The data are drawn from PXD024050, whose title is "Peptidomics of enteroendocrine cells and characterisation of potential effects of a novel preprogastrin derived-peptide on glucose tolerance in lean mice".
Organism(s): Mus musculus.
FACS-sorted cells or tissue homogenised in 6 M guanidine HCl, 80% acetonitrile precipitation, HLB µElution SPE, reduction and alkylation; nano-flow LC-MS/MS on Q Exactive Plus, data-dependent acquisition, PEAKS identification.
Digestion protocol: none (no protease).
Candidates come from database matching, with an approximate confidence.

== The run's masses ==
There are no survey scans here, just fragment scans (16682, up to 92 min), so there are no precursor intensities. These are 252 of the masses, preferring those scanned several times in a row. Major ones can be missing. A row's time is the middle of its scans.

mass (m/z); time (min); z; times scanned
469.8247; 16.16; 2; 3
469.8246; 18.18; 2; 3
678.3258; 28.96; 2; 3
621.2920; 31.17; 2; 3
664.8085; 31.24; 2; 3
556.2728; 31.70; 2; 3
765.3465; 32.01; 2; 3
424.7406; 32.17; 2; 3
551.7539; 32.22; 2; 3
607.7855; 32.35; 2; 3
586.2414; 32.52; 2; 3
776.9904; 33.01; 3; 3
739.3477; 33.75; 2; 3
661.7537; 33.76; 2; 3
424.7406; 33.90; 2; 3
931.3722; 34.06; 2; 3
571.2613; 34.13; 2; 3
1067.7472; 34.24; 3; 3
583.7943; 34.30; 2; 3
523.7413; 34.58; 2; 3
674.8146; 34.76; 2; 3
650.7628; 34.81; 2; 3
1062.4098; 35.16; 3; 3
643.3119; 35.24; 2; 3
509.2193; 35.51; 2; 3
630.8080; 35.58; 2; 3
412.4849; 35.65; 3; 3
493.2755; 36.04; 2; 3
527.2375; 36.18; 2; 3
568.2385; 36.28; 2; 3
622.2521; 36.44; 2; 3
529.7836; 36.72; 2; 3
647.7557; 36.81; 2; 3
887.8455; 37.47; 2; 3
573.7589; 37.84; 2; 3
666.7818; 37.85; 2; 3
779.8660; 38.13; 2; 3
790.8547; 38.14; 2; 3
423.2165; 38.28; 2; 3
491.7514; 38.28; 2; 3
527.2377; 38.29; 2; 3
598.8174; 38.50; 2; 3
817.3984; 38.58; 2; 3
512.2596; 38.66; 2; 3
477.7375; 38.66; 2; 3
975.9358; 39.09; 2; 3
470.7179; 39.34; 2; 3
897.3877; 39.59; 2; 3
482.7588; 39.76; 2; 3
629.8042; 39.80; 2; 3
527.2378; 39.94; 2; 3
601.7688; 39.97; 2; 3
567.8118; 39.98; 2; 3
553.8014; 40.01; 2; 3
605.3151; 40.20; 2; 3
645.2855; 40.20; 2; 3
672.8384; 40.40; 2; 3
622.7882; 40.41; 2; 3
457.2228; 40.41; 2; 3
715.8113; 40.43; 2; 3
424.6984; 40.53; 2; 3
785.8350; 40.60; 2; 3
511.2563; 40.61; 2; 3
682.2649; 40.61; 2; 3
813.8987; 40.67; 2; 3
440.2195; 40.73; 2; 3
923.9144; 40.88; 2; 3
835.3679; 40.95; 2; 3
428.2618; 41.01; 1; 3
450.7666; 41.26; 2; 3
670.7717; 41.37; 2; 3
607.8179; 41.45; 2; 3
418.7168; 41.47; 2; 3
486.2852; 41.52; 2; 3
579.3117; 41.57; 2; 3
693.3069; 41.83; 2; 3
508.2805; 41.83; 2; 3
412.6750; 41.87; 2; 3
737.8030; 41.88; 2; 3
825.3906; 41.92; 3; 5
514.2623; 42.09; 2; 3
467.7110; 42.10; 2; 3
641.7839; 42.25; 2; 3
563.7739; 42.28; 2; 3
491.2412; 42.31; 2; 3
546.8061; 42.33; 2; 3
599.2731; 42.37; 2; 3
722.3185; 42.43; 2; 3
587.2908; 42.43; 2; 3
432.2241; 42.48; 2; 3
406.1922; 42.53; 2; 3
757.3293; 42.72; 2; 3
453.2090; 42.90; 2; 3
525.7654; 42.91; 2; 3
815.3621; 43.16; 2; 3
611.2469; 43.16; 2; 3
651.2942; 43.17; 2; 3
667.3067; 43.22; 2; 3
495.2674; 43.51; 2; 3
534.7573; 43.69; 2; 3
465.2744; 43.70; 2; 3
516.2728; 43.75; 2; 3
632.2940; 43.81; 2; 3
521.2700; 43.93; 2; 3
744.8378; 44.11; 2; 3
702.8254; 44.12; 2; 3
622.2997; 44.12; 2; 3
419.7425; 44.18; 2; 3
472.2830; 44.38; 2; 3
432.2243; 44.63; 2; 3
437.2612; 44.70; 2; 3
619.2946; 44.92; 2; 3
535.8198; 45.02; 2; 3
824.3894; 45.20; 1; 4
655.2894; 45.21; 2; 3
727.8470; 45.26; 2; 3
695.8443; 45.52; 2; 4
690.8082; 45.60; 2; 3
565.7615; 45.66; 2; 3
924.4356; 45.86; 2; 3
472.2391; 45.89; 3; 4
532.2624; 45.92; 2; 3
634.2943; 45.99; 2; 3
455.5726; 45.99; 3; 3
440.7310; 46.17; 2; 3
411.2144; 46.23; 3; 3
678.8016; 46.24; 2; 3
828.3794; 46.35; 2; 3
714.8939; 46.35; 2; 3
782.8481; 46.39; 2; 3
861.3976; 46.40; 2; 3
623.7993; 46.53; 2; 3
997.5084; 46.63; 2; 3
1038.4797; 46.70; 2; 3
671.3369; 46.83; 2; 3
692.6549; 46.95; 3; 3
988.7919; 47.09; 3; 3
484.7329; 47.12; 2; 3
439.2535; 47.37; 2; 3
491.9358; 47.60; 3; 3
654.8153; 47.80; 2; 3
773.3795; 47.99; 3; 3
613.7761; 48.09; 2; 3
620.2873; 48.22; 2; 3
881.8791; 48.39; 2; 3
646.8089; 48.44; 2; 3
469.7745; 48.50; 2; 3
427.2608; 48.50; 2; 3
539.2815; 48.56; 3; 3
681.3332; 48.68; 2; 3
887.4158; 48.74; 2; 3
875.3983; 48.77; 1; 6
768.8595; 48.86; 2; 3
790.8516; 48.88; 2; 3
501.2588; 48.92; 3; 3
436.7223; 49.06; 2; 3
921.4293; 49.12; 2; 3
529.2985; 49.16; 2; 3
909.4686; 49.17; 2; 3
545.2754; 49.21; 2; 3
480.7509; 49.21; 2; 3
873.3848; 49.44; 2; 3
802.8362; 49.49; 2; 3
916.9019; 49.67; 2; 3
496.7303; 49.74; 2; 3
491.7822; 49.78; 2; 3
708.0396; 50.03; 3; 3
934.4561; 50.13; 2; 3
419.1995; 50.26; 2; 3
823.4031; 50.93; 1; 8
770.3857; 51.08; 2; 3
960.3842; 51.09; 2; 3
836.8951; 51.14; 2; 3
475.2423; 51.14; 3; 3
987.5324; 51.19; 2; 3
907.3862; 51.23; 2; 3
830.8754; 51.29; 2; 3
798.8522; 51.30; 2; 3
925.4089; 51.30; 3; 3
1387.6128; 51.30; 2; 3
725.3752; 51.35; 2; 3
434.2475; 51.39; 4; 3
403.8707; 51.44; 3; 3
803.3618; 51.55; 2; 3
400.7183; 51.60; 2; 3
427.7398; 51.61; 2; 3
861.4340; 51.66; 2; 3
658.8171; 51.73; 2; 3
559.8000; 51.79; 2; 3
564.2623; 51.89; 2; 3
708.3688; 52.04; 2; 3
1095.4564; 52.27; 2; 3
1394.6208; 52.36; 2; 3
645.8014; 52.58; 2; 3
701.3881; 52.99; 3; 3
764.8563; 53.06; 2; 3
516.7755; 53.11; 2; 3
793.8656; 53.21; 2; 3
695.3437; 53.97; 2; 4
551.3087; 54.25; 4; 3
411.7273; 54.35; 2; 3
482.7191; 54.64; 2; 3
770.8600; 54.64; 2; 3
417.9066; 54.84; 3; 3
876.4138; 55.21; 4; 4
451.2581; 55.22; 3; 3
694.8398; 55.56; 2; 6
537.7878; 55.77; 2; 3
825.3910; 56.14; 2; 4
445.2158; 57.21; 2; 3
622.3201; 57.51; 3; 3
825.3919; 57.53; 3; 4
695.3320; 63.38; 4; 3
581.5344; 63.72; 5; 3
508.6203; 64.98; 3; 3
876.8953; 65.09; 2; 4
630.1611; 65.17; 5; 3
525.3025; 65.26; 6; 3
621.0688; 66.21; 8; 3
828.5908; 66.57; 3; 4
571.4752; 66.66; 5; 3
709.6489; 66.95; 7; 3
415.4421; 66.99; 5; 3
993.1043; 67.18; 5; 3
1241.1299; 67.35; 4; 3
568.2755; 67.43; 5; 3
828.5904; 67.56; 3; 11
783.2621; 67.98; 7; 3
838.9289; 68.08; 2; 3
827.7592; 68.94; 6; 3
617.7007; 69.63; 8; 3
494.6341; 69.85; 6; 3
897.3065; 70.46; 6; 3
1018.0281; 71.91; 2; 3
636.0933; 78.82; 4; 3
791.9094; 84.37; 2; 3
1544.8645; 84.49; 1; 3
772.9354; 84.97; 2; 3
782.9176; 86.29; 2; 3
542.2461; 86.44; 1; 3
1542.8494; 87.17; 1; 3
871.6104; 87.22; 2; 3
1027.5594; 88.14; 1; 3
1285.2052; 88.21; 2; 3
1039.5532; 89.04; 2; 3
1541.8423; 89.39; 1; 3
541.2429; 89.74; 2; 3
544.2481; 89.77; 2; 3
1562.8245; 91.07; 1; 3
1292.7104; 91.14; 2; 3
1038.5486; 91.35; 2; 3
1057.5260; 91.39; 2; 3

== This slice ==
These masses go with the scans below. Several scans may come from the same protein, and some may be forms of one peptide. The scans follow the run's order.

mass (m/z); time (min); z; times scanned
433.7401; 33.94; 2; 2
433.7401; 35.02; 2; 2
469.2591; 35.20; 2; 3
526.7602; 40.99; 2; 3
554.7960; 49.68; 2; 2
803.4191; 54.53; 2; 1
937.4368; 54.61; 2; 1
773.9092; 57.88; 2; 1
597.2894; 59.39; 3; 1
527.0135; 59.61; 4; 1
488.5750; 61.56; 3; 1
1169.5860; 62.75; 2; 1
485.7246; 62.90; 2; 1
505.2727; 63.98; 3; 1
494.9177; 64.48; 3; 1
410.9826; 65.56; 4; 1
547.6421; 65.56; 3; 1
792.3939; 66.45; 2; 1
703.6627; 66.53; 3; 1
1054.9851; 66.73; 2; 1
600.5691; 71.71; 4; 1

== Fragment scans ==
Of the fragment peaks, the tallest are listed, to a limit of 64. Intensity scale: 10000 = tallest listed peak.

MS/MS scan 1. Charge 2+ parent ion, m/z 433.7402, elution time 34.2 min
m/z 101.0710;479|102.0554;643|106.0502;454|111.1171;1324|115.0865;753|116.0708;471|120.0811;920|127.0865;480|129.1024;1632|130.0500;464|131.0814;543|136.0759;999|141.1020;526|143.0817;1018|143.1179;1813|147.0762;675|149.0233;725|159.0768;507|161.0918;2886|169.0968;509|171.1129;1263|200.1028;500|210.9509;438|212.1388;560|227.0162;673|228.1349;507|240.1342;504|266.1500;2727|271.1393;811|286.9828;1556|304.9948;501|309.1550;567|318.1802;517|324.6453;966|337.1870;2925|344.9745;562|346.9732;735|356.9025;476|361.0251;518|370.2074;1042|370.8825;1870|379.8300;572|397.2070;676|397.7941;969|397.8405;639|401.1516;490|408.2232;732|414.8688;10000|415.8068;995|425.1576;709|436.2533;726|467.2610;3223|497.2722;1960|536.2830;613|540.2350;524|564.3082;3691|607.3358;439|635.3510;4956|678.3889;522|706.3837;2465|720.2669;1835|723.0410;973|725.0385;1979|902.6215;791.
Identified fragments:
161.0918	y2 +AA
497.2722	y6
171.1129	b2 +VA
228.1349	b3 +G
370.2074	b5 +AA
467.2610	b6 +P
564.3082	b7 +P
635.3510	b8 +A
706.3837	b9 +A
143.0817	y2-18
143.1179	a2
678.3889	a9
200.1028	int. AGA
240.1342	int. AAP
266.1500	int. APP
271.1393	int. AGAA
337.1870	int. AAPP
408.2232	int. PPAAA
Proposed peptide: VAGAAPPAAAA
Certainty: 0.99
Protein: Elastin (Eln, P54320)

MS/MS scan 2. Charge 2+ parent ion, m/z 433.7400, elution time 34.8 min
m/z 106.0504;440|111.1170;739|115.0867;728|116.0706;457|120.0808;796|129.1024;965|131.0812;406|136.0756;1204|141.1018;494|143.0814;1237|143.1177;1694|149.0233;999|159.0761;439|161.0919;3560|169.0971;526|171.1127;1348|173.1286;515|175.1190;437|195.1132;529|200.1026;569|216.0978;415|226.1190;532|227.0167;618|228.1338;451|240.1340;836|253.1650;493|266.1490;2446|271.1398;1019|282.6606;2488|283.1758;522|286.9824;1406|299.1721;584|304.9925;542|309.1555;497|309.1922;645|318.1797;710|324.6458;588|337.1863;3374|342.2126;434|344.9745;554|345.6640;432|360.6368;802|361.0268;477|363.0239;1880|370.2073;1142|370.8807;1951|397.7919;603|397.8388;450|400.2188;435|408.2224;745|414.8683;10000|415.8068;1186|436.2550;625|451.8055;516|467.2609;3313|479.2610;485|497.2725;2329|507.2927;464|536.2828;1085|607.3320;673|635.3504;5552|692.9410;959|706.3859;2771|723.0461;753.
Same precursor as scan 1. The peaks in common include scan 1's b2, b3, b5, b6, b8, b9, y2 and y6.
Identified fragments:
161.0919	y2 +AA
400.2188	y5 +PAA
497.2725	y6 +P
171.1127	b2 +VA
228.1338	b3 +G
299.1721	b4 +A
370.2073	b5 +A
467.2609	b6 +P
635.3504	b8 +PA
706.3859	b9 +A
143.0814	y2-18
143.1177	a2
342.2126	a5
200.1026	int. AGA
240.1340	int. AAP
266.1490	int. APP
271.1398	int. AGAA
337.1863	int. AAPP
408.2224	int. PPAAA
Proposed peptide: VAGAAPPAAAA
Certainty: 0.99
Protein: Elastin (Eln, P54320)

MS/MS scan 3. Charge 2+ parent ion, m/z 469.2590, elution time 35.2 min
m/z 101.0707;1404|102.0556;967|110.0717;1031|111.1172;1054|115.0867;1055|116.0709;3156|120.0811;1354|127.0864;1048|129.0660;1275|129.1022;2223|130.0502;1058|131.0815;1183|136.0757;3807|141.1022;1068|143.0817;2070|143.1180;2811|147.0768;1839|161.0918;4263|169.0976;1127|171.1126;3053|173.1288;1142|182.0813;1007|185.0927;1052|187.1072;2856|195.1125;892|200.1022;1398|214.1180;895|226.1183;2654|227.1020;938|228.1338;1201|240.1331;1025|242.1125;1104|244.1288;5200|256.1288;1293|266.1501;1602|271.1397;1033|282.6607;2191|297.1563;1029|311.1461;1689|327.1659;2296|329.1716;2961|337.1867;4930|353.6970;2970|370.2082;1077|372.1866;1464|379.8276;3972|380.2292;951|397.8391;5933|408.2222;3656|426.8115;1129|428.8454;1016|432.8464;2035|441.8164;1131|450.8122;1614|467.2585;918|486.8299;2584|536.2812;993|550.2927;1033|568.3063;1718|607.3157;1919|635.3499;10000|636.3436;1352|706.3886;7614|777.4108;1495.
Compared with scan 1, the neutral mass is about 71.04 Da heavier. Shared peaks include that scan's b2, b3, b5, b6, b8, b9 and y2. Moved by the same mass: scan 1's y6 to 568.3063 (y7 here).
Identified fragments:
161.0918	y2 +AA
568.3063	y7
171.1126	b2 +VA
228.1338	b3 +G
370.2082	b5 +AA
467.2585	b6 +P
635.3499	b8 +PA
706.3886	b9 +A
143.0817	y2-18
214.1180	y3-18
143.1180	a2
200.1022	int. AGA
240.1331	int. AAP
266.1501	int. APP
271.1397	int. AGAA
297.1563	int. GAAP
337.1867	int. AAPP
408.2222	int. PPAAA
Proposed peptide: VAGAAPPAAAAA
Certainty: 0.99
Protein: Elastin (Eln, P54320)

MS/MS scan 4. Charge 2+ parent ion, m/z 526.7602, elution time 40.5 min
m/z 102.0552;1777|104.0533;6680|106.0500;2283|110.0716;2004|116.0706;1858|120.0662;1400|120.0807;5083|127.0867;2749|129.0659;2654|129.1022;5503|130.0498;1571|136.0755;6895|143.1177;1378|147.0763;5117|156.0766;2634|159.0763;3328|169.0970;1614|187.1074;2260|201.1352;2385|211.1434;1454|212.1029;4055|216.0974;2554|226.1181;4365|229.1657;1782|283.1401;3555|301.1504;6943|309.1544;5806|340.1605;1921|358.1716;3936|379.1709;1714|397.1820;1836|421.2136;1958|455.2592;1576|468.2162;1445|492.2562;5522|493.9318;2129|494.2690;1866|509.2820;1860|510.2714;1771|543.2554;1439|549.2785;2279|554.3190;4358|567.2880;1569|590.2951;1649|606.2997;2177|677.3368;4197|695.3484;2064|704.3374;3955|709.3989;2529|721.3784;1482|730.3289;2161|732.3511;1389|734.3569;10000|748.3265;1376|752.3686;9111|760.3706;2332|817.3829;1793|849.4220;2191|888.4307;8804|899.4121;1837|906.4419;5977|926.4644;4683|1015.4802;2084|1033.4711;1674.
Identified fragments:
147.0763	y2 +AG
301.1504	y4 +PG
358.1716	y5 +G
543.2554	y8 +GGA
129.0659	b2 +GA
283.1401	b4 +GP
340.1605	b5 +G
397.1820	b6 +G
510.2714	b7 +L
567.2880	b8 +G
695.3484	b10 +GA
752.3686	b11 +G
849.4220	b12 +P
906.4419	b13 +G
379.1709	b6-18
492.2562	b7-18
549.2785	b8-18
606.2997	b9-18
677.3368	b10-18
734.3569	b11-18
888.4307	b13-18
212.1029	int. GPG
226.1181	int. AGP
Proposed peptide: GAGPGGLGGAGPGAG
Certainty: 0.99
Protein: Elastin (Eln, P54320)

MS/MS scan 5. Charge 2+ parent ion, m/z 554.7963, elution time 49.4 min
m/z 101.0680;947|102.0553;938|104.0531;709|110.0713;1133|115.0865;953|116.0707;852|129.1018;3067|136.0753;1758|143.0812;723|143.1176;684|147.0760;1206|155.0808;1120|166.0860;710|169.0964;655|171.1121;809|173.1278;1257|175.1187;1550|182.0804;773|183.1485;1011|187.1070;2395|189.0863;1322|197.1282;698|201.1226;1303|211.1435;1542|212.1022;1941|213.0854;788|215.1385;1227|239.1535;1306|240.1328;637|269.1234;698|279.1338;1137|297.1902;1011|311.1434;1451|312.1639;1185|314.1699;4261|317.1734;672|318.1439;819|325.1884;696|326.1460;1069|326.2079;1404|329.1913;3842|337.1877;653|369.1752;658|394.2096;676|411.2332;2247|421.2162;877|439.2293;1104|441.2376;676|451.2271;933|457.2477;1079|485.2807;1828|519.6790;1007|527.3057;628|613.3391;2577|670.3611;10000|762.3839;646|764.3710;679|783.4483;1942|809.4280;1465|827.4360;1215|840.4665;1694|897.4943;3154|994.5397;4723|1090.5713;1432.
Identified fragments:
175.1187	y1 +R
329.1913	y3 +PG
485.2807	y5 +GV
613.3391	y7 +GA
670.3611	y8 +G
783.4483	y9 +L
840.4665	y10 +G
897.4943	y11 +G
994.5397	y12 +P
212.1022	b3 +GGP
269.1234	b4 +G
326.1460	b5 +G
439.2293	b6 +L
312.1639	y3-17
411.2332	y4-17
421.2162	b6-18
762.3839	b11-18
143.1176	int. GL-28
155.0808	int. GP
171.1121	int. GL
197.1282	int. VP
325.1884	int. PGGL
Proposed peptide: GGPGGLGGAGVPGR
Certainty: 0.99
Protein: Elastin (Eln, P54320)

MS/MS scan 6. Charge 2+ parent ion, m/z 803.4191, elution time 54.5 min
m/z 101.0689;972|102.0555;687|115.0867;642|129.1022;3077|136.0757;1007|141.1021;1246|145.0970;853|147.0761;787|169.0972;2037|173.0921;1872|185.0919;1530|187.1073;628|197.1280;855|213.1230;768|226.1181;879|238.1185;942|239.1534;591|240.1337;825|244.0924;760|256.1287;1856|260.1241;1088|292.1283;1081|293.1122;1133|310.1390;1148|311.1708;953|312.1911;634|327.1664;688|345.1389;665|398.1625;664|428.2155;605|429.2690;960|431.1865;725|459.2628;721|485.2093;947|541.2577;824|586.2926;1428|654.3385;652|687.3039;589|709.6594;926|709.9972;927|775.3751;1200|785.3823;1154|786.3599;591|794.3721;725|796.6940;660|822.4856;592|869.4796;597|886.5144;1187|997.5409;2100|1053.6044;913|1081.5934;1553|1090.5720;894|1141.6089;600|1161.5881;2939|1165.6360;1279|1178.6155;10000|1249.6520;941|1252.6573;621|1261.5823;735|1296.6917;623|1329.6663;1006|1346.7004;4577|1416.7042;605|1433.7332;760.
Identified fragments:
310.1390	y2 +QY
1178.6155	y10
1249.6520	y11 +A
1346.7004	y12 +P
1433.7332	y13 +S
173.0921	b2 +TA
260.1241	b3 +S
428.2155	b5 +PA
1081.5934	b11
1296.6917	b13 +TN
292.1283	y2-18
293.1122	y2-17
1161.5881	y10-17
1329.6663	y12-17
1416.7042	y13-17
145.0970	a2
1053.6044	a11
141.1021	int. PA-28
169.0972	int. PA
185.0919	int. SP
238.1185	int. ASP-18
256.1287	int. ASP
327.1664	int. ASPA
136.0757	immonium Y
Proposed peptide: TASPAPSTRVITNQY
Certainty: 0.90
Protein: PDZ and LIM domain protein 1 (Pdlim1, O70400)

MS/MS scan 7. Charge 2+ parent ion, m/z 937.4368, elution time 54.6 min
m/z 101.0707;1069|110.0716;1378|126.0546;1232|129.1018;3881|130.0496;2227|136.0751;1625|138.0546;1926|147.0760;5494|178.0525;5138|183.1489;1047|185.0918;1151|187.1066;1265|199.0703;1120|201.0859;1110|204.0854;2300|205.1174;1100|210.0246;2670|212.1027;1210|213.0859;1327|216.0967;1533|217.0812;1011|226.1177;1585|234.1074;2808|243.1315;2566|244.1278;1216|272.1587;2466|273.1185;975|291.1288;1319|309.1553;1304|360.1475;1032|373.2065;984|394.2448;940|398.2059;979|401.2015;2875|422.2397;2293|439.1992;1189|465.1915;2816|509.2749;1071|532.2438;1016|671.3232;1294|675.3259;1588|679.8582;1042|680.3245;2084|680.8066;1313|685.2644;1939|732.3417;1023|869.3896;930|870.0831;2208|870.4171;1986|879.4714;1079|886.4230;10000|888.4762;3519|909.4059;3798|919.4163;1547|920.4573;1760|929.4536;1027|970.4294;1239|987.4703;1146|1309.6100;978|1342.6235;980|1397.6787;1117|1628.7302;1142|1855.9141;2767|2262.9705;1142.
Identified fragments:
147.0760	y1 +Q
234.1074	y2 +S
291.1288	y3 +G
465.1915	y5 +SS
675.3259	y7 +PI
886.4230	y10 +PGG
987.4703	y11 +T
1342.6235	y15
272.1587	b3 +SAL
401.2015	b4 +E
532.2438	b5 +M
130.0496	y1-17
216.0967	y2-18
217.0812	y2-17
273.1185	y3-18
360.1475	y4-18
970.4294	b10-18
373.2065	a4
212.1027	int. PGG
309.1553	int. PGGP
422.2397	int. PGGPI
101.0707	immonium Q
Proposed peptide: SALEMPNGSTPGGPISSGSQ
Certainty: 0.99
Protein: Serine/threonine-protein phosphatase 6 regulatory subunit 1 (Ppp6r1, Q7TSI3)

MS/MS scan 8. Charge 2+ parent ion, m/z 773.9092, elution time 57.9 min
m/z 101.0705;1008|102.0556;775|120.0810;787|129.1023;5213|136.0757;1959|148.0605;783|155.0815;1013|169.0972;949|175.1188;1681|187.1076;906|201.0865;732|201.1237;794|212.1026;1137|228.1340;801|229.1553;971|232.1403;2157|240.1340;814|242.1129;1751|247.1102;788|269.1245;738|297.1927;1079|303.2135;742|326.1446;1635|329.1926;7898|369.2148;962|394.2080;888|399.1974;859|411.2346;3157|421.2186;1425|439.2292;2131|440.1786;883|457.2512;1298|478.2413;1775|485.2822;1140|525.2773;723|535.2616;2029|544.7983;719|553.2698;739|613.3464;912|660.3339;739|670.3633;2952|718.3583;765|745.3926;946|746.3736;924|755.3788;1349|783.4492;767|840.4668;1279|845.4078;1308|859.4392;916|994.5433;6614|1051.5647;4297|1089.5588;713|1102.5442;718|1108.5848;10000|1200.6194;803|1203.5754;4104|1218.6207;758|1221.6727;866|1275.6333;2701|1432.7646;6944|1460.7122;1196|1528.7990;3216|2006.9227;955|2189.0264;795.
Relative to scan 5, the neutral mass is about 438.23 Da heavier. Recurring here: scan 5's y1, y3, y5, y7, y8, y9, y10 and y12.
Identified fragments:
175.1188	y1 +R
232.1403	y2 +G
329.1926	y3 +P
485.2822	y5 +GV
613.3464	y7 +GA
670.3633	y8 +G
783.4492	y9 +L
840.4668	y10 +G
994.5433	y12 +PG
1051.5647	y13 +G
1108.5848	y14 +G
1221.6727	y15 +L
1432.7646	y18 +PGG
745.3926	y19^2+ +G
212.1026	b3 +GGP
269.1245	b4 +G
326.1446	b5 +G
439.2292	b6 +L
553.2698	b8 +GG
1218.6207	b17
411.2346	y4-17
421.2186	b6-18
478.2413	b7-18
535.2616	b8-18
859.4392	b12-18
1200.6194	b17-18
525.2773	a8
155.0815	int. GP
228.1340	int. GGL
Proposed peptide: GGPGGLGGPGGLGGAGVPGR
Certainty: 0.99
Protein: Elastin (Eln, P54320)

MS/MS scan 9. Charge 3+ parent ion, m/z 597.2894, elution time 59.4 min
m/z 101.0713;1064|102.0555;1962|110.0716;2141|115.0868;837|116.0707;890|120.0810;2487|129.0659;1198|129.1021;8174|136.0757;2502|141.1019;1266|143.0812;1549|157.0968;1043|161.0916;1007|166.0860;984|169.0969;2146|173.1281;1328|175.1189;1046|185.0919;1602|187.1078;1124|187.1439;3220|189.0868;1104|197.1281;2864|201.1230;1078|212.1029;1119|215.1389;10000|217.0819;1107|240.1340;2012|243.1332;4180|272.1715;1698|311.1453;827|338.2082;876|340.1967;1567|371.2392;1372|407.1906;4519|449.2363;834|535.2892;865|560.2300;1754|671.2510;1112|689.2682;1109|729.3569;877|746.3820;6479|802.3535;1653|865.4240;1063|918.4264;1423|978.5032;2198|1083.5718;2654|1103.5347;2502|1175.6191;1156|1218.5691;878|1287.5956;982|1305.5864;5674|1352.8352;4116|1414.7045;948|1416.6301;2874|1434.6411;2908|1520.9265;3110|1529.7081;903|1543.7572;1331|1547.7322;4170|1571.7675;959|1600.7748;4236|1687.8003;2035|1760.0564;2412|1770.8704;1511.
Identified fragments:
166.0860	y1 +F
407.1906	y4 +PSG
535.2892	y5 +K
746.3820	y7 +PN
918.4264	y9 +GD
1103.5347	y11 +GK
1218.5691	y12 +D
1305.5864	y13 +S
1434.6411	y14 +E
1547.7322	y15 +L
243.1332	b2 +EI
729.3569	y7-17
1287.5956	y13-18
1416.6301	y14-18
1529.7081	y15-18
338.2082	b3-18
102.0555	a1
215.1389	a2
157.0968	int. PS-28
185.0919	int. PS
189.0868	int. ES-28
212.1029	int. PN
217.0819	int. ES
340.1967	int. PNK
120.0810	immonium F
Proposed peptide: EILESDGKGDPNKPSGF
Certainty: 0.99
Protein: PDZ and LIM domain protein 1 (Pdlim1, O70400)

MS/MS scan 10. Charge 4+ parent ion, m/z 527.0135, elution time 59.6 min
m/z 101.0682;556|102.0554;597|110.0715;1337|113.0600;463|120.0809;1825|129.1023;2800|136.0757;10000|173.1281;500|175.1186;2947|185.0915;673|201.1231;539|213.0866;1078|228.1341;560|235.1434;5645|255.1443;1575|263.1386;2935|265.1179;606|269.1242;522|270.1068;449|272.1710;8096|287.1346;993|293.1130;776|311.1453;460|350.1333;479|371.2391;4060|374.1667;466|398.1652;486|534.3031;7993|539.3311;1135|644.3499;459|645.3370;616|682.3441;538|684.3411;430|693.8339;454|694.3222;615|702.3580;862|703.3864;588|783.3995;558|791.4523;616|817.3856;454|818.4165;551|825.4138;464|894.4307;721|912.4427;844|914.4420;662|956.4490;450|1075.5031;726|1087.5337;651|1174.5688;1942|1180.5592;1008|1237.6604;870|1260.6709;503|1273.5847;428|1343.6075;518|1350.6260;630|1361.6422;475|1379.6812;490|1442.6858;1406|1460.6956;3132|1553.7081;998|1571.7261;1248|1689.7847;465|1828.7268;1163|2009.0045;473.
Identified fragments:
175.1186	y1 +R
272.1710	y2 +P
371.2391	y3 +V
534.3031	y4 +Y
263.1386	b2 +VY
1087.5337	b9
1174.5688	b10 +S
693.8339	b12^2+ +PD
1571.7261	b14 +GQ
255.1443	y2-17
645.3370	y5-17
702.3580	y6-17
817.3856	y7-17
914.4420	y8-17
374.1667	b3-18
956.4490	b8-18
1553.7081	b14-18
235.1434	a2
173.1281	int. LS-28
185.0915	int. SP
201.1231	int. LS
213.0866	int. PD
265.1179	int. YE-28
270.1068	int. PDG
293.1130	int. YE
398.1652	int. PDGQ
102.0554	immonium E
110.0715	immonium H
136.0757	immonium Y
Proposed peptide: VYETTDKHLSPDGQYVPR
Certainty: 0.90
Protein: Anterior gradient protein 2 homolog (Agr2, O88312)

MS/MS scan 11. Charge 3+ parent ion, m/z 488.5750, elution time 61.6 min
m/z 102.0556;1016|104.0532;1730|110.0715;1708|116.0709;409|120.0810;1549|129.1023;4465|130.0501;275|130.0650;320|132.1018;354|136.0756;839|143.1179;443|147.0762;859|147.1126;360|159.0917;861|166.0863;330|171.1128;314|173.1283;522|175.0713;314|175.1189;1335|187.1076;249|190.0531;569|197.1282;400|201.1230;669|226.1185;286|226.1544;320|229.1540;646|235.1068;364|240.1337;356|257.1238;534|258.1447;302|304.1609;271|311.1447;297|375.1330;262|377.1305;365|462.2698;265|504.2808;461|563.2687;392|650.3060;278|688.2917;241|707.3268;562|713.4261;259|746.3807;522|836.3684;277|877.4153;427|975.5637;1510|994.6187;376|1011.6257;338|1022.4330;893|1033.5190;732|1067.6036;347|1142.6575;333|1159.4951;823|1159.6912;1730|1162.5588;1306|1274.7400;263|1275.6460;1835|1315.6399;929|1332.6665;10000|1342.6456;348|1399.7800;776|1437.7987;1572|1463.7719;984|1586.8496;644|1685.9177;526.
Identified fragments:
175.1189	y1 +R
304.1609	y2 +E
504.2808	y4 +SL
746.3807	y7 +GAN
877.4153	y8 +M
1033.5190	y9 +R
1162.5588	y10 +E
1275.6460	y11 +L
1332.6665	y12 +G
1315.6399	y12-17
102.0556	immonium E
104.0532	immonium M
Proposed peptide: MGLERMGANSLER
Certainty: 0.99
Protein: Heterogeneous nuclear ribonucleoprotein M (Hnrnpm, Q9D0E1)
Likely co-fragmented peptide: SSGAHGEEGSARMW [z=3] - b2 175.0713, y5 650.3060, y6 707.3268, y7 836.3684, y9 1022.4330, y10 1159.4951

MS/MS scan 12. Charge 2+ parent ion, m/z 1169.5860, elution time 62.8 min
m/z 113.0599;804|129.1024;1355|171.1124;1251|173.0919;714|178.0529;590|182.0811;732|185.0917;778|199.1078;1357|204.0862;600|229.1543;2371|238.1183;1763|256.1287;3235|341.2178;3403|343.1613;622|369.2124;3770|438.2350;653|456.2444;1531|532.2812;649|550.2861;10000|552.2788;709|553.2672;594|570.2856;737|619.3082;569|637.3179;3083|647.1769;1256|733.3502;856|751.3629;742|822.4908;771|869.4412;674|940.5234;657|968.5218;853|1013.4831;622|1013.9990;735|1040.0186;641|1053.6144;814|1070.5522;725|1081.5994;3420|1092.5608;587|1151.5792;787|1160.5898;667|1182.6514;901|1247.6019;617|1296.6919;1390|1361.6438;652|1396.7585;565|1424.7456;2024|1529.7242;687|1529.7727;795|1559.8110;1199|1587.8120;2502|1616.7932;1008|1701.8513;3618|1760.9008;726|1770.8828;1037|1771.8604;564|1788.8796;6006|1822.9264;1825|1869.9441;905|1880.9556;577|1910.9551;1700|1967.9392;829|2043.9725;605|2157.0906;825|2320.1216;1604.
Against scan 6, this peptide measures about 732.33 Da heavier. Recurring here: that scan's b2, b11 and b13. Moved by the same mass: that scan's y10 to 1910.9551 (y17 here).
Identified fragments:
182.0811	y1 +Y
550.2861	y5
637.3179	y6 +S
751.3629	y7 +N
1910.9551	y17
1040.0186	y19^2+ +PA
173.0919	b2 +TA
869.4412	b9
968.5218	b10 +V
1081.5994	b11 +I
1182.6514	b12 +T
1296.6919	b13 +N
1424.7456	b14 +Q
1587.8120	b15 +Y
1701.8513	b16 +N
1788.8796	b17 +S
2157.0906	b21
532.2812	y5-18
619.3082	y6-18
733.3502	y7-18
1770.8828	b17-18
1771.8604	b17-17
1013.9990	b20-17^2+
940.5234	a10
1396.7585	a14
1559.8110	a15
1760.9008	a17
1160.5898	prec-18^2+
171.1124	int. GL
185.0917	int. SP
199.1078	int. PT
238.1183	int. ASP-18
256.1287	int. ASP
343.1613	int. SPTG
369.2124	int. PTGL
Proposed peptide: TASPAPSTRVITNQYNSPTGLY
Certainty: 0.99
Protein: PDZ and LIM domain protein 1 (Pdlim1, O70400)

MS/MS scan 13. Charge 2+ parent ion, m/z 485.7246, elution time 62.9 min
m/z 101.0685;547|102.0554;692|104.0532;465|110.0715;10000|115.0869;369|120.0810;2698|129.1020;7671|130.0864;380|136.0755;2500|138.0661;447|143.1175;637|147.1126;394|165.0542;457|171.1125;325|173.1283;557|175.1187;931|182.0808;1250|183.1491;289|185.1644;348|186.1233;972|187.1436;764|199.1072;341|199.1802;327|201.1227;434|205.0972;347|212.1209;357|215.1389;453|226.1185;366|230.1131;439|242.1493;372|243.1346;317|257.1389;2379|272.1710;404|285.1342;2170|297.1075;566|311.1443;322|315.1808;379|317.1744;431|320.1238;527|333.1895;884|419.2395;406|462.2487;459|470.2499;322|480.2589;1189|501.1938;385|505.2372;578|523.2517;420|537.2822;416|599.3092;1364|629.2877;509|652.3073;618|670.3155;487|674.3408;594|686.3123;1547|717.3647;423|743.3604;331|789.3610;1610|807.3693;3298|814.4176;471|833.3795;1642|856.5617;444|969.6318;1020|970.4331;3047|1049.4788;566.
Identified fragments:
182.0808	y1 +Y
297.1075	y2 +D
501.1938	y4 +FG
629.2877	y5 +K
686.3123	y6 +G
833.3795	y7 +F
285.1342	b2 +HF
470.2499	b4 +GK
674.3408	b6 +FG
789.3610	b7 +D
599.3092	b5-18
257.1389	a2
970.4331	prec
186.1233	int. GK
205.0972	int. FG
320.1238	int. FGD
333.1895	int. FGK
480.2589	int. FGKF
110.0715	immonium H
120.0810	immonium F
136.0755	immonium Y
Proposed peptide: HFGKFGDY
Certainty: 0.99
Protein: Gastricsin (Pgc, Q9D7R7)

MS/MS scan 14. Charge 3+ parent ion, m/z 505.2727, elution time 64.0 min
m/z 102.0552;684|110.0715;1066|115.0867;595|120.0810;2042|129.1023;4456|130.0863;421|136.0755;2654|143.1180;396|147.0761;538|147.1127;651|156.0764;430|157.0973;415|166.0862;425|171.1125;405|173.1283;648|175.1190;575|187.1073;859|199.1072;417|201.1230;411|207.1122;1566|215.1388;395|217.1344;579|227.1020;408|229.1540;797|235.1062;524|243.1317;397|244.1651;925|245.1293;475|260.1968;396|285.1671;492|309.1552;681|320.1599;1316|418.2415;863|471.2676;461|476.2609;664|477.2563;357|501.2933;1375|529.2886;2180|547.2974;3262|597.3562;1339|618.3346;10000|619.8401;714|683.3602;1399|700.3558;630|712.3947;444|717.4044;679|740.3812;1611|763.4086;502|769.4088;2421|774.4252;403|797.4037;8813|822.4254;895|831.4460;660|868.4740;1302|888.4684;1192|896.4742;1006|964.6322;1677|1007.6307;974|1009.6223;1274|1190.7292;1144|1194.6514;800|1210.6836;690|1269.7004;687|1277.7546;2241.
Identified fragments:
166.0862	y1 +F
320.1599	y3 +PG
476.2609	y4 +R
547.2974	y5 +A
618.3346	y6 +A
717.4044	y7 +V
774.4252	y8 +G
831.4460	y9 +G
888.4684	y10 +G
285.1671	b3 +GAR
529.2886	b5 +PF
683.3602	b7 +PG
740.3812	b8 +G
797.4037	b9 +G
896.4742	b10 +V
1194.6514	b13 +AAR
501.2933	a5
769.4088	a9
868.4740	a10
129.1023	int. GV-28
143.1180	int. VA-28
157.0973	int. GV
171.1125	int. VA
217.1344	int. PF-28
245.1293	int. PF
120.0810	immonium F
Proposed peptide: GARPFPGGGVAARPGF
Certainty: 0.99
Protein: Elastin (Eln, P54320)

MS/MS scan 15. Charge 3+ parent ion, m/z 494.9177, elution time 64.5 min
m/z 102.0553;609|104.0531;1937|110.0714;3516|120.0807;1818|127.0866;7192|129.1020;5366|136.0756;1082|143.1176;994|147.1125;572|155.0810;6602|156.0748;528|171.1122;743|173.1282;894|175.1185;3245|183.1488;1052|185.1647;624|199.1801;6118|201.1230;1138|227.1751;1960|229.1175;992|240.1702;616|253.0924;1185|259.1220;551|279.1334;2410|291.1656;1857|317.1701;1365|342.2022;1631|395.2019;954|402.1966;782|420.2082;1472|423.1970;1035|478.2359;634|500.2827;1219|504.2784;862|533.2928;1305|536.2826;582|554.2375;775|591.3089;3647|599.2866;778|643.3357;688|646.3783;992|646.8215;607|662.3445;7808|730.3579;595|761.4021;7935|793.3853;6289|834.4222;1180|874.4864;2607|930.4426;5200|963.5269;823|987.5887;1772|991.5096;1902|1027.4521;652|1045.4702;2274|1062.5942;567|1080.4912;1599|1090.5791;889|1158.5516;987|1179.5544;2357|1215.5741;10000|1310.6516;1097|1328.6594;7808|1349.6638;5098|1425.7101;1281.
Identified fragments:
175.1185	y1 +R
504.2784	y4 +SIE
591.3089	y5 +S
662.3445	y6 +A
793.3853	y7 +M
930.4426	y8 +H
1045.4702	y9 +D
1158.5516	y10 +L
1215.5741	y11 +G
1328.6594	y12 +L
1425.7101	y13 +P
155.0810	b2 +GP
1027.4521	y9-18
599.2866	y11-18^2+
1310.6516	y12-18
402.1966	b8-18^2+
127.0866	a2
240.1702	a3
143.1176	int. LG-28
171.1122	int. LG
173.1282	int. SI-28
201.1230	int. SI
229.1175	int. LD
253.0924	int. DH
423.1970	int. GLDH
102.0553	immonium E
104.0531	immonium M
110.0714	immonium H
Proposed peptide: GPLGLDHMASSIER
Certainty: 0.99
Protein: Heterogeneous nuclear ribonucleoprotein M (Hnrnpm, Q9D0E1)

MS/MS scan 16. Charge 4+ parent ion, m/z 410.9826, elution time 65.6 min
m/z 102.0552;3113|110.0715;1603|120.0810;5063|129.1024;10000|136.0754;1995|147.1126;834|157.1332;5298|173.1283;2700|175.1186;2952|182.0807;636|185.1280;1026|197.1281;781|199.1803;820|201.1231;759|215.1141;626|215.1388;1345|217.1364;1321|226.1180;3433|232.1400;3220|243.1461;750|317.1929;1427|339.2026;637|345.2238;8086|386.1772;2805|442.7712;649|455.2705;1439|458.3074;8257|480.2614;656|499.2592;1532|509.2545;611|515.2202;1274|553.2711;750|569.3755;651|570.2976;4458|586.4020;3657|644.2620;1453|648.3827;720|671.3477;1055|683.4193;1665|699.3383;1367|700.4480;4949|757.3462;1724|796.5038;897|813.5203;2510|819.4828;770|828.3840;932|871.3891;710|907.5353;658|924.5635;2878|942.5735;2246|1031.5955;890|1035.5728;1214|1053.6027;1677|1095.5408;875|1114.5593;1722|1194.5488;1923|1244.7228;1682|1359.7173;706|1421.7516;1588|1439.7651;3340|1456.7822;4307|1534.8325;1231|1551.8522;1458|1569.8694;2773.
Identified fragments:
175.1186	y1 +R
232.1400	y2 +G
345.2238	y3 +L
458.3074	y4 +L
586.4020	y5 +K
700.4480	y6 +N
942.5735	y8 +EL
1456.7822	y12
1569.8694	y13 +I
185.1280	b2 +AI
455.2705	b4 +RN
570.2976	b5 +D
699.3383	b6 +E
828.3840	b7 +E
215.1141	y2-17
569.3755	y5-17
683.4193	y6-17
796.5038	y7-17
924.5635	y8-18
1053.6027	y9-18
1439.7651	y12-17
1551.8522	y13-18
553.2711	b5-17
157.1332	a2
671.3477	a6
243.1461	int. NK
386.1772	int. RND
499.2592	int. IRND
515.2202	int. RNDE
102.0552	immonium E
Proposed peptide: AIRNDEELNKLLGR
Certainty: 0.99
Protein: Histone H2A type 1-B (H2ac4, C0HKE1) (or a close relative)

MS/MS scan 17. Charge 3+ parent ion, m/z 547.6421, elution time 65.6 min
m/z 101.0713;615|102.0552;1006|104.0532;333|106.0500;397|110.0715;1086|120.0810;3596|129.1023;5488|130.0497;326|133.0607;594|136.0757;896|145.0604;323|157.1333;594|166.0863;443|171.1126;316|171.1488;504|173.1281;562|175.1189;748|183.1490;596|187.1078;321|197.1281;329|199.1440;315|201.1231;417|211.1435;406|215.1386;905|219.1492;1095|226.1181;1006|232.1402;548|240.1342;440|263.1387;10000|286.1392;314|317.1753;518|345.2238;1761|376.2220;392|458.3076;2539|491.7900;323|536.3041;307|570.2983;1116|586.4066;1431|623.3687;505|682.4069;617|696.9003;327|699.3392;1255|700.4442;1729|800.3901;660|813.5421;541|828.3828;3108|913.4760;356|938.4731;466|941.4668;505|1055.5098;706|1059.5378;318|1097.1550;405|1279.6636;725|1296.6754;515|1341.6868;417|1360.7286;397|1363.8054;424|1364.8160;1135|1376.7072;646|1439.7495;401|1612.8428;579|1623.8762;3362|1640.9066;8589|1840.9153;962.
Same neutral mass as scan 16, in a different charge state and at about the same time. Recurring here: that scan's b6, b7, y1, y2, y3, y4, y5 and y6.
Identified fragments:
175.1189	y1 +R
232.1402	y2 +G
345.2238	y3 +L
458.3076	y4 +L
586.4066	y5 +K
700.4442	y6 +N
570.2983	b5
699.3392	b6 +E
828.3828	b7 +E
941.4668	b8 +L
1055.5098	b9 +N
1439.7495	y12-17
1279.6636	b11-17
157.1333	a2
800.3901	a7
913.4760	a8
1640.9066	prec
102.0552	immonium E
Proposed peptide: AIRNDEELNKLLGR
Certainty: 0.99
Protein: Histone H2A type 1-B (H2ac4, C0HKE1) (or a close relative)

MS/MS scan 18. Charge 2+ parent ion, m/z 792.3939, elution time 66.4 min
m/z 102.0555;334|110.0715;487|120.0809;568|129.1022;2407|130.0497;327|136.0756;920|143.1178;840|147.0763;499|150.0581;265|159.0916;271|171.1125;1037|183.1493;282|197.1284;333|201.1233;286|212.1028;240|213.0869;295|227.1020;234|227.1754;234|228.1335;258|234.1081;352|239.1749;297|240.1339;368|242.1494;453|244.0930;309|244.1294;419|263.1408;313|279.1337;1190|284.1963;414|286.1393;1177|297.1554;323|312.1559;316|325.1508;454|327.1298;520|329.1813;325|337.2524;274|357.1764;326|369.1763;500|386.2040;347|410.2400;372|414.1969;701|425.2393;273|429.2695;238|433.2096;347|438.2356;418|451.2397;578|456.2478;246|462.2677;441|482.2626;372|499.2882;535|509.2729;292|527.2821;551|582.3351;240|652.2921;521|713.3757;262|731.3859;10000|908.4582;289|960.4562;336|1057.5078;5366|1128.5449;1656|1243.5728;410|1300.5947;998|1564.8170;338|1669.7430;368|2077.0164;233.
Identified fragments:
150.0581	y1 +M
263.1408	y2 +L
731.3859	y7
960.4562	y9 +ND
1057.5078	y10 +P
1128.5449	y11 +A
1243.5728	y12 +D
1300.5947	y13 +G
171.1125	b2 +GL
284.1963	b3 +L
456.2478	b5 +GD
527.2821	b6 +A
713.3757	y7-18
438.2356	b5-18
509.2729	b6-18
143.1178	a2
499.2882	a6
212.1028	int. PN
213.0869	int. DP
227.1754	int. LL
244.0930	int. GDA
286.1393	int. LGD
327.1298	int. PND
329.1813	int. GGTL
357.1764	int. LGDA
582.3351	int. PRGGTL
Proposed peptide: GLLGDAPNDPRGGTLM
Certainty: 0.99
Protein: Cleavage stimulation factor subunit 2 (Cstf2, Q8BIQ5)

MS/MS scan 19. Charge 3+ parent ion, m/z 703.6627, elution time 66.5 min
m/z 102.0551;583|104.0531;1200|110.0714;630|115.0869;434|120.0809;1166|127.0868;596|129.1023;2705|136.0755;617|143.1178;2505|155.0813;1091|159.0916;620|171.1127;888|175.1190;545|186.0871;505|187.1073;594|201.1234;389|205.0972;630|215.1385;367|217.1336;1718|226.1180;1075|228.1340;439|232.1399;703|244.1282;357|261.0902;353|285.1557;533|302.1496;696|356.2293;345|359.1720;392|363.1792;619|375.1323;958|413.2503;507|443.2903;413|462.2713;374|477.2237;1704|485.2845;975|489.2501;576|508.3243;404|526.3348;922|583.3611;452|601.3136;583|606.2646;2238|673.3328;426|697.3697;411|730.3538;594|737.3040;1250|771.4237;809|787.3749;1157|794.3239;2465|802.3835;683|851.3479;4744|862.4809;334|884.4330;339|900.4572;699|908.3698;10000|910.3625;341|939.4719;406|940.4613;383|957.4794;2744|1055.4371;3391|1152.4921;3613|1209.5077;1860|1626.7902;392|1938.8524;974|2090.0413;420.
Identified fragments:
175.1190	y1 +R
232.1399	y2 +G
363.1792	y3 +M
477.2237	y4 +N
606.2646	y5 +E
737.3040	y6 +M
794.3239	y7 +G
851.3479	y8 +G
908.3698	y9 +G
1055.4371	y10 +F
1152.4921	y11 +P
1209.5077	y12 +G
1938.8524	y19
171.1127	b2 +GI
285.1557	b3 +N
413.2503	b4 +K
526.3348	b5 +I
583.3611	b6 +G
771.4237	b8 +GM
900.4572	b9 +E
957.4794	b10 +G
508.3243	b5-18
939.4719	b10-18
940.4613	b10-17
143.1178	a2
127.0868	int. GP-28
155.0813	int. GP
205.0972	int. FG
228.1340	int. IN
261.0902	int. ME
302.1496	int. GPF
356.2293	int. INK
359.1720	int. IGGM
375.1323	int. MEN
102.0551	immonium E
104.0531	immonium M
120.0809	immonium F
Proposed peptide: GINKIGGMEGPFGGGMENMGR
Certainty: 0.99
Protein: Heterogeneous nuclear ribonucleoprotein M (Hnrnpm, Q9D0E1)

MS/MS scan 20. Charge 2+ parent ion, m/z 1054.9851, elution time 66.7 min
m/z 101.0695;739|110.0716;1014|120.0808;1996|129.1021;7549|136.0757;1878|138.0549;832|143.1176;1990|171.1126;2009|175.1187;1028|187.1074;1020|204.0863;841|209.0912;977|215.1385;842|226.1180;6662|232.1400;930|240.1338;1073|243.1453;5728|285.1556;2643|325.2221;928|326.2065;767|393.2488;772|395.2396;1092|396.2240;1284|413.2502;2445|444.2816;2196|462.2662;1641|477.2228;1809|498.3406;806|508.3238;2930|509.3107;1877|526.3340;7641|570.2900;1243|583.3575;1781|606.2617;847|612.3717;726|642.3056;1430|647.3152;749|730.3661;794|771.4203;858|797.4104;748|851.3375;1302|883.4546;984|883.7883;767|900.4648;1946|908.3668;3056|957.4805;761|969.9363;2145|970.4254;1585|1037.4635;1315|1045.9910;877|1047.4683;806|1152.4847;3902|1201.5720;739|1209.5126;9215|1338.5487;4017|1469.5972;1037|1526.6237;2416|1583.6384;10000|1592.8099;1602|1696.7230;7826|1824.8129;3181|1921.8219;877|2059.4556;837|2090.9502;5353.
Same neutral mass as scan 19, at another charge and at about the same time. The peaks in common include that scan's b10, y1, y2, y4, y5, y9, y11 and y12.
Identified fragments:
175.1187	y1 +R
232.1400	y2 +G
477.2228	y4 +NM
606.2617	y5 +E
908.3668	y9
1152.4847	y11 +PF
1209.5126	y12 +G
1338.5487	y13 +E
1469.5972	y14 +M
1526.6237	y15 +G
1583.6384	y16 +G
1696.7230	y17 +I
1824.8129	y18 +K
969.9363	y19^2+ +N
171.1126	b2 +GI
285.1556	b3 +N
413.2502	b4 +K
526.3340	b5 +I
583.3575	b6 +G
771.4203	b8 +GM
900.4648	b9 +E
957.4805	b10 +G
1921.8219	y19-17
395.2396	b4-18
396.2240	b4-17
508.3238	b5-18
509.3107	b5-17
143.1176	a2
498.3406	a5
1045.9910	prec-18^2+
243.1453	int. NK
120.0808	immonium F
Proposed peptide: GINKIGGMEGPFGGGMENMGR
Certainty: 0.99
Protein: Heterogeneous nuclear ribonucleoprotein M (Hnrnpm, Q9D0E1)

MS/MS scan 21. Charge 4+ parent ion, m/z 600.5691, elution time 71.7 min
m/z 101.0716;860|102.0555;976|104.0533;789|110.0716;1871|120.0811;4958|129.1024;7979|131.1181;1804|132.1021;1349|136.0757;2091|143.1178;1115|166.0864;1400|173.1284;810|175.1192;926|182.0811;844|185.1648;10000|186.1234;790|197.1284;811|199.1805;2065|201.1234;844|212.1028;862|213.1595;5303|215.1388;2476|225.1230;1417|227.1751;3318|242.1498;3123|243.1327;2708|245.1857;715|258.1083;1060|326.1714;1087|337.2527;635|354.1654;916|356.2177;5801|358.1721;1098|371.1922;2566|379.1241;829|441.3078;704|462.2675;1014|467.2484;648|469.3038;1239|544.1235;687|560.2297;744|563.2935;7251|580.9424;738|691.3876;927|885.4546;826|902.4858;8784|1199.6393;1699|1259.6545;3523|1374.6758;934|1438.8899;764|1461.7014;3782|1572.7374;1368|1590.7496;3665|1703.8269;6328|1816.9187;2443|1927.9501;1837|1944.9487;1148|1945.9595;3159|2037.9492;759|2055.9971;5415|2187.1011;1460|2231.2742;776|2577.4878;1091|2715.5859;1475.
Identified fragments:
175.1192	y1 +R
563.2935	y5
691.3876	y6 +K
902.4858	y8 +PN
1259.6545	y12
1374.6758	y13 +D
1461.7014	y14 +S
1590.7496	y15 +E
1703.8269	y16 +L
1816.9187	y17 +I
1945.9595	y18 +E
2187.1011	y20 +LQ
213.1595	b2 +LV
885.4546	y8-17
1572.7374	y15-18
1927.9501	y18-18
2055.9971	y19-18
185.1648	a2
186.1234	int. GK
199.1805	int. IL-28
212.1028	int. PN
215.1388	int. EI-28
225.1230	int. EI-18
227.1751	int. IL
242.1498	int. LQ
243.1327	int. EI
258.1083	int. QE
356.2177	int. EIL
358.1721	int. DGKG
371.1922	int. LQE
101.0716	immonium Q
102.0555	immonium E
120.0811	immonium F
Proposed peptide: LVLQEILESDGKGDPNKPSGFR
Certainty: 0.99
Protein: PDZ and LIM domain protein 1 (Pdlim1, O70400)

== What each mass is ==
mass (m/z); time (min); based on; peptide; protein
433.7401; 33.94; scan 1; VAGAAPPAAAA; Eln
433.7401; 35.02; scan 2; VAGAAPPAAAA; Eln
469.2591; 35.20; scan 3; VAGAAPPAAAAA; Eln
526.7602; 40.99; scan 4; GAGPGGLGGAGPGAG; Eln
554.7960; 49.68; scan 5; GGPGGLGGAGVPGR; Eln
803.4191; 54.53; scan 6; TASPAPSTRVITNQY; Pdlim1
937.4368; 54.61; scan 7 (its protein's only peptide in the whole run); SALEMPNGSTPGGPISSGSQ; Ppp6r1 (rests on one peptide)
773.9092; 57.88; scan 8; GGPGGLGGPGGLGGAGVPGR; Eln
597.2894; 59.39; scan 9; EILESDGKGDPNKPSGF; Pdlim1
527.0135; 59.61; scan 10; VYETTDKHLSPDGQYVPR; Agr2
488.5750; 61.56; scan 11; MGLERMGANSLER; Hnrnpm
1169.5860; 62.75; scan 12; TASPAPSTRVITNQYNSPTGLY; Pdlim1
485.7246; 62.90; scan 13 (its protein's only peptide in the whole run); HFGKFGDY; Pgc (rests on one peptide)
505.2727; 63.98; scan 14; GARPFPGGGVAARPGF; Eln
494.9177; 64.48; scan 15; GPLGLDHMASSIER; Hnrnpm
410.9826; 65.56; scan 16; AIRNDEELNKLLGR; H2ac4 (or a close relative)
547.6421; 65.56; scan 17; AIRNDEELNKLLGR; H2ac4 (or a close relative)
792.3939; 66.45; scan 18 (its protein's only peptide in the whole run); GLLGDAPNDPRGGTLM; Cstf2 (rests on one peptide)
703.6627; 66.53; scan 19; GINKIGGMEGPFGGGMENMGR; Hnrnpm
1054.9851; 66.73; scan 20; GINKIGGMEGPFGGGMENMGR; Hnrnpm
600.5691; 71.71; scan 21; LVLQEILESDGKGDPNKPSGFR; Pdlim1

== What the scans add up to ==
- Scans 1, 2, 3, 4, 5, 8 and 14: 6 peptides of Elastin (Eln, P54320). These scans cover residues 81-95, 685-716 and 797-812 of its 860 residues.
- Scans 6, 9, 12 and 21: 4 peptides of PDZ and LIM domain protein 1 (Pdlim1, O70400). These scans cover residues 128-149 and 215-236 of its 327 residues.
- Scans 11, 15, 19 and 20: 3 peptides of Heterogeneous nuclear ribonucleoprotein M (Hnrnpm, Q9D0E1). These scans cover residues 341-361, 457-470 and 565-577 of its 729 residues.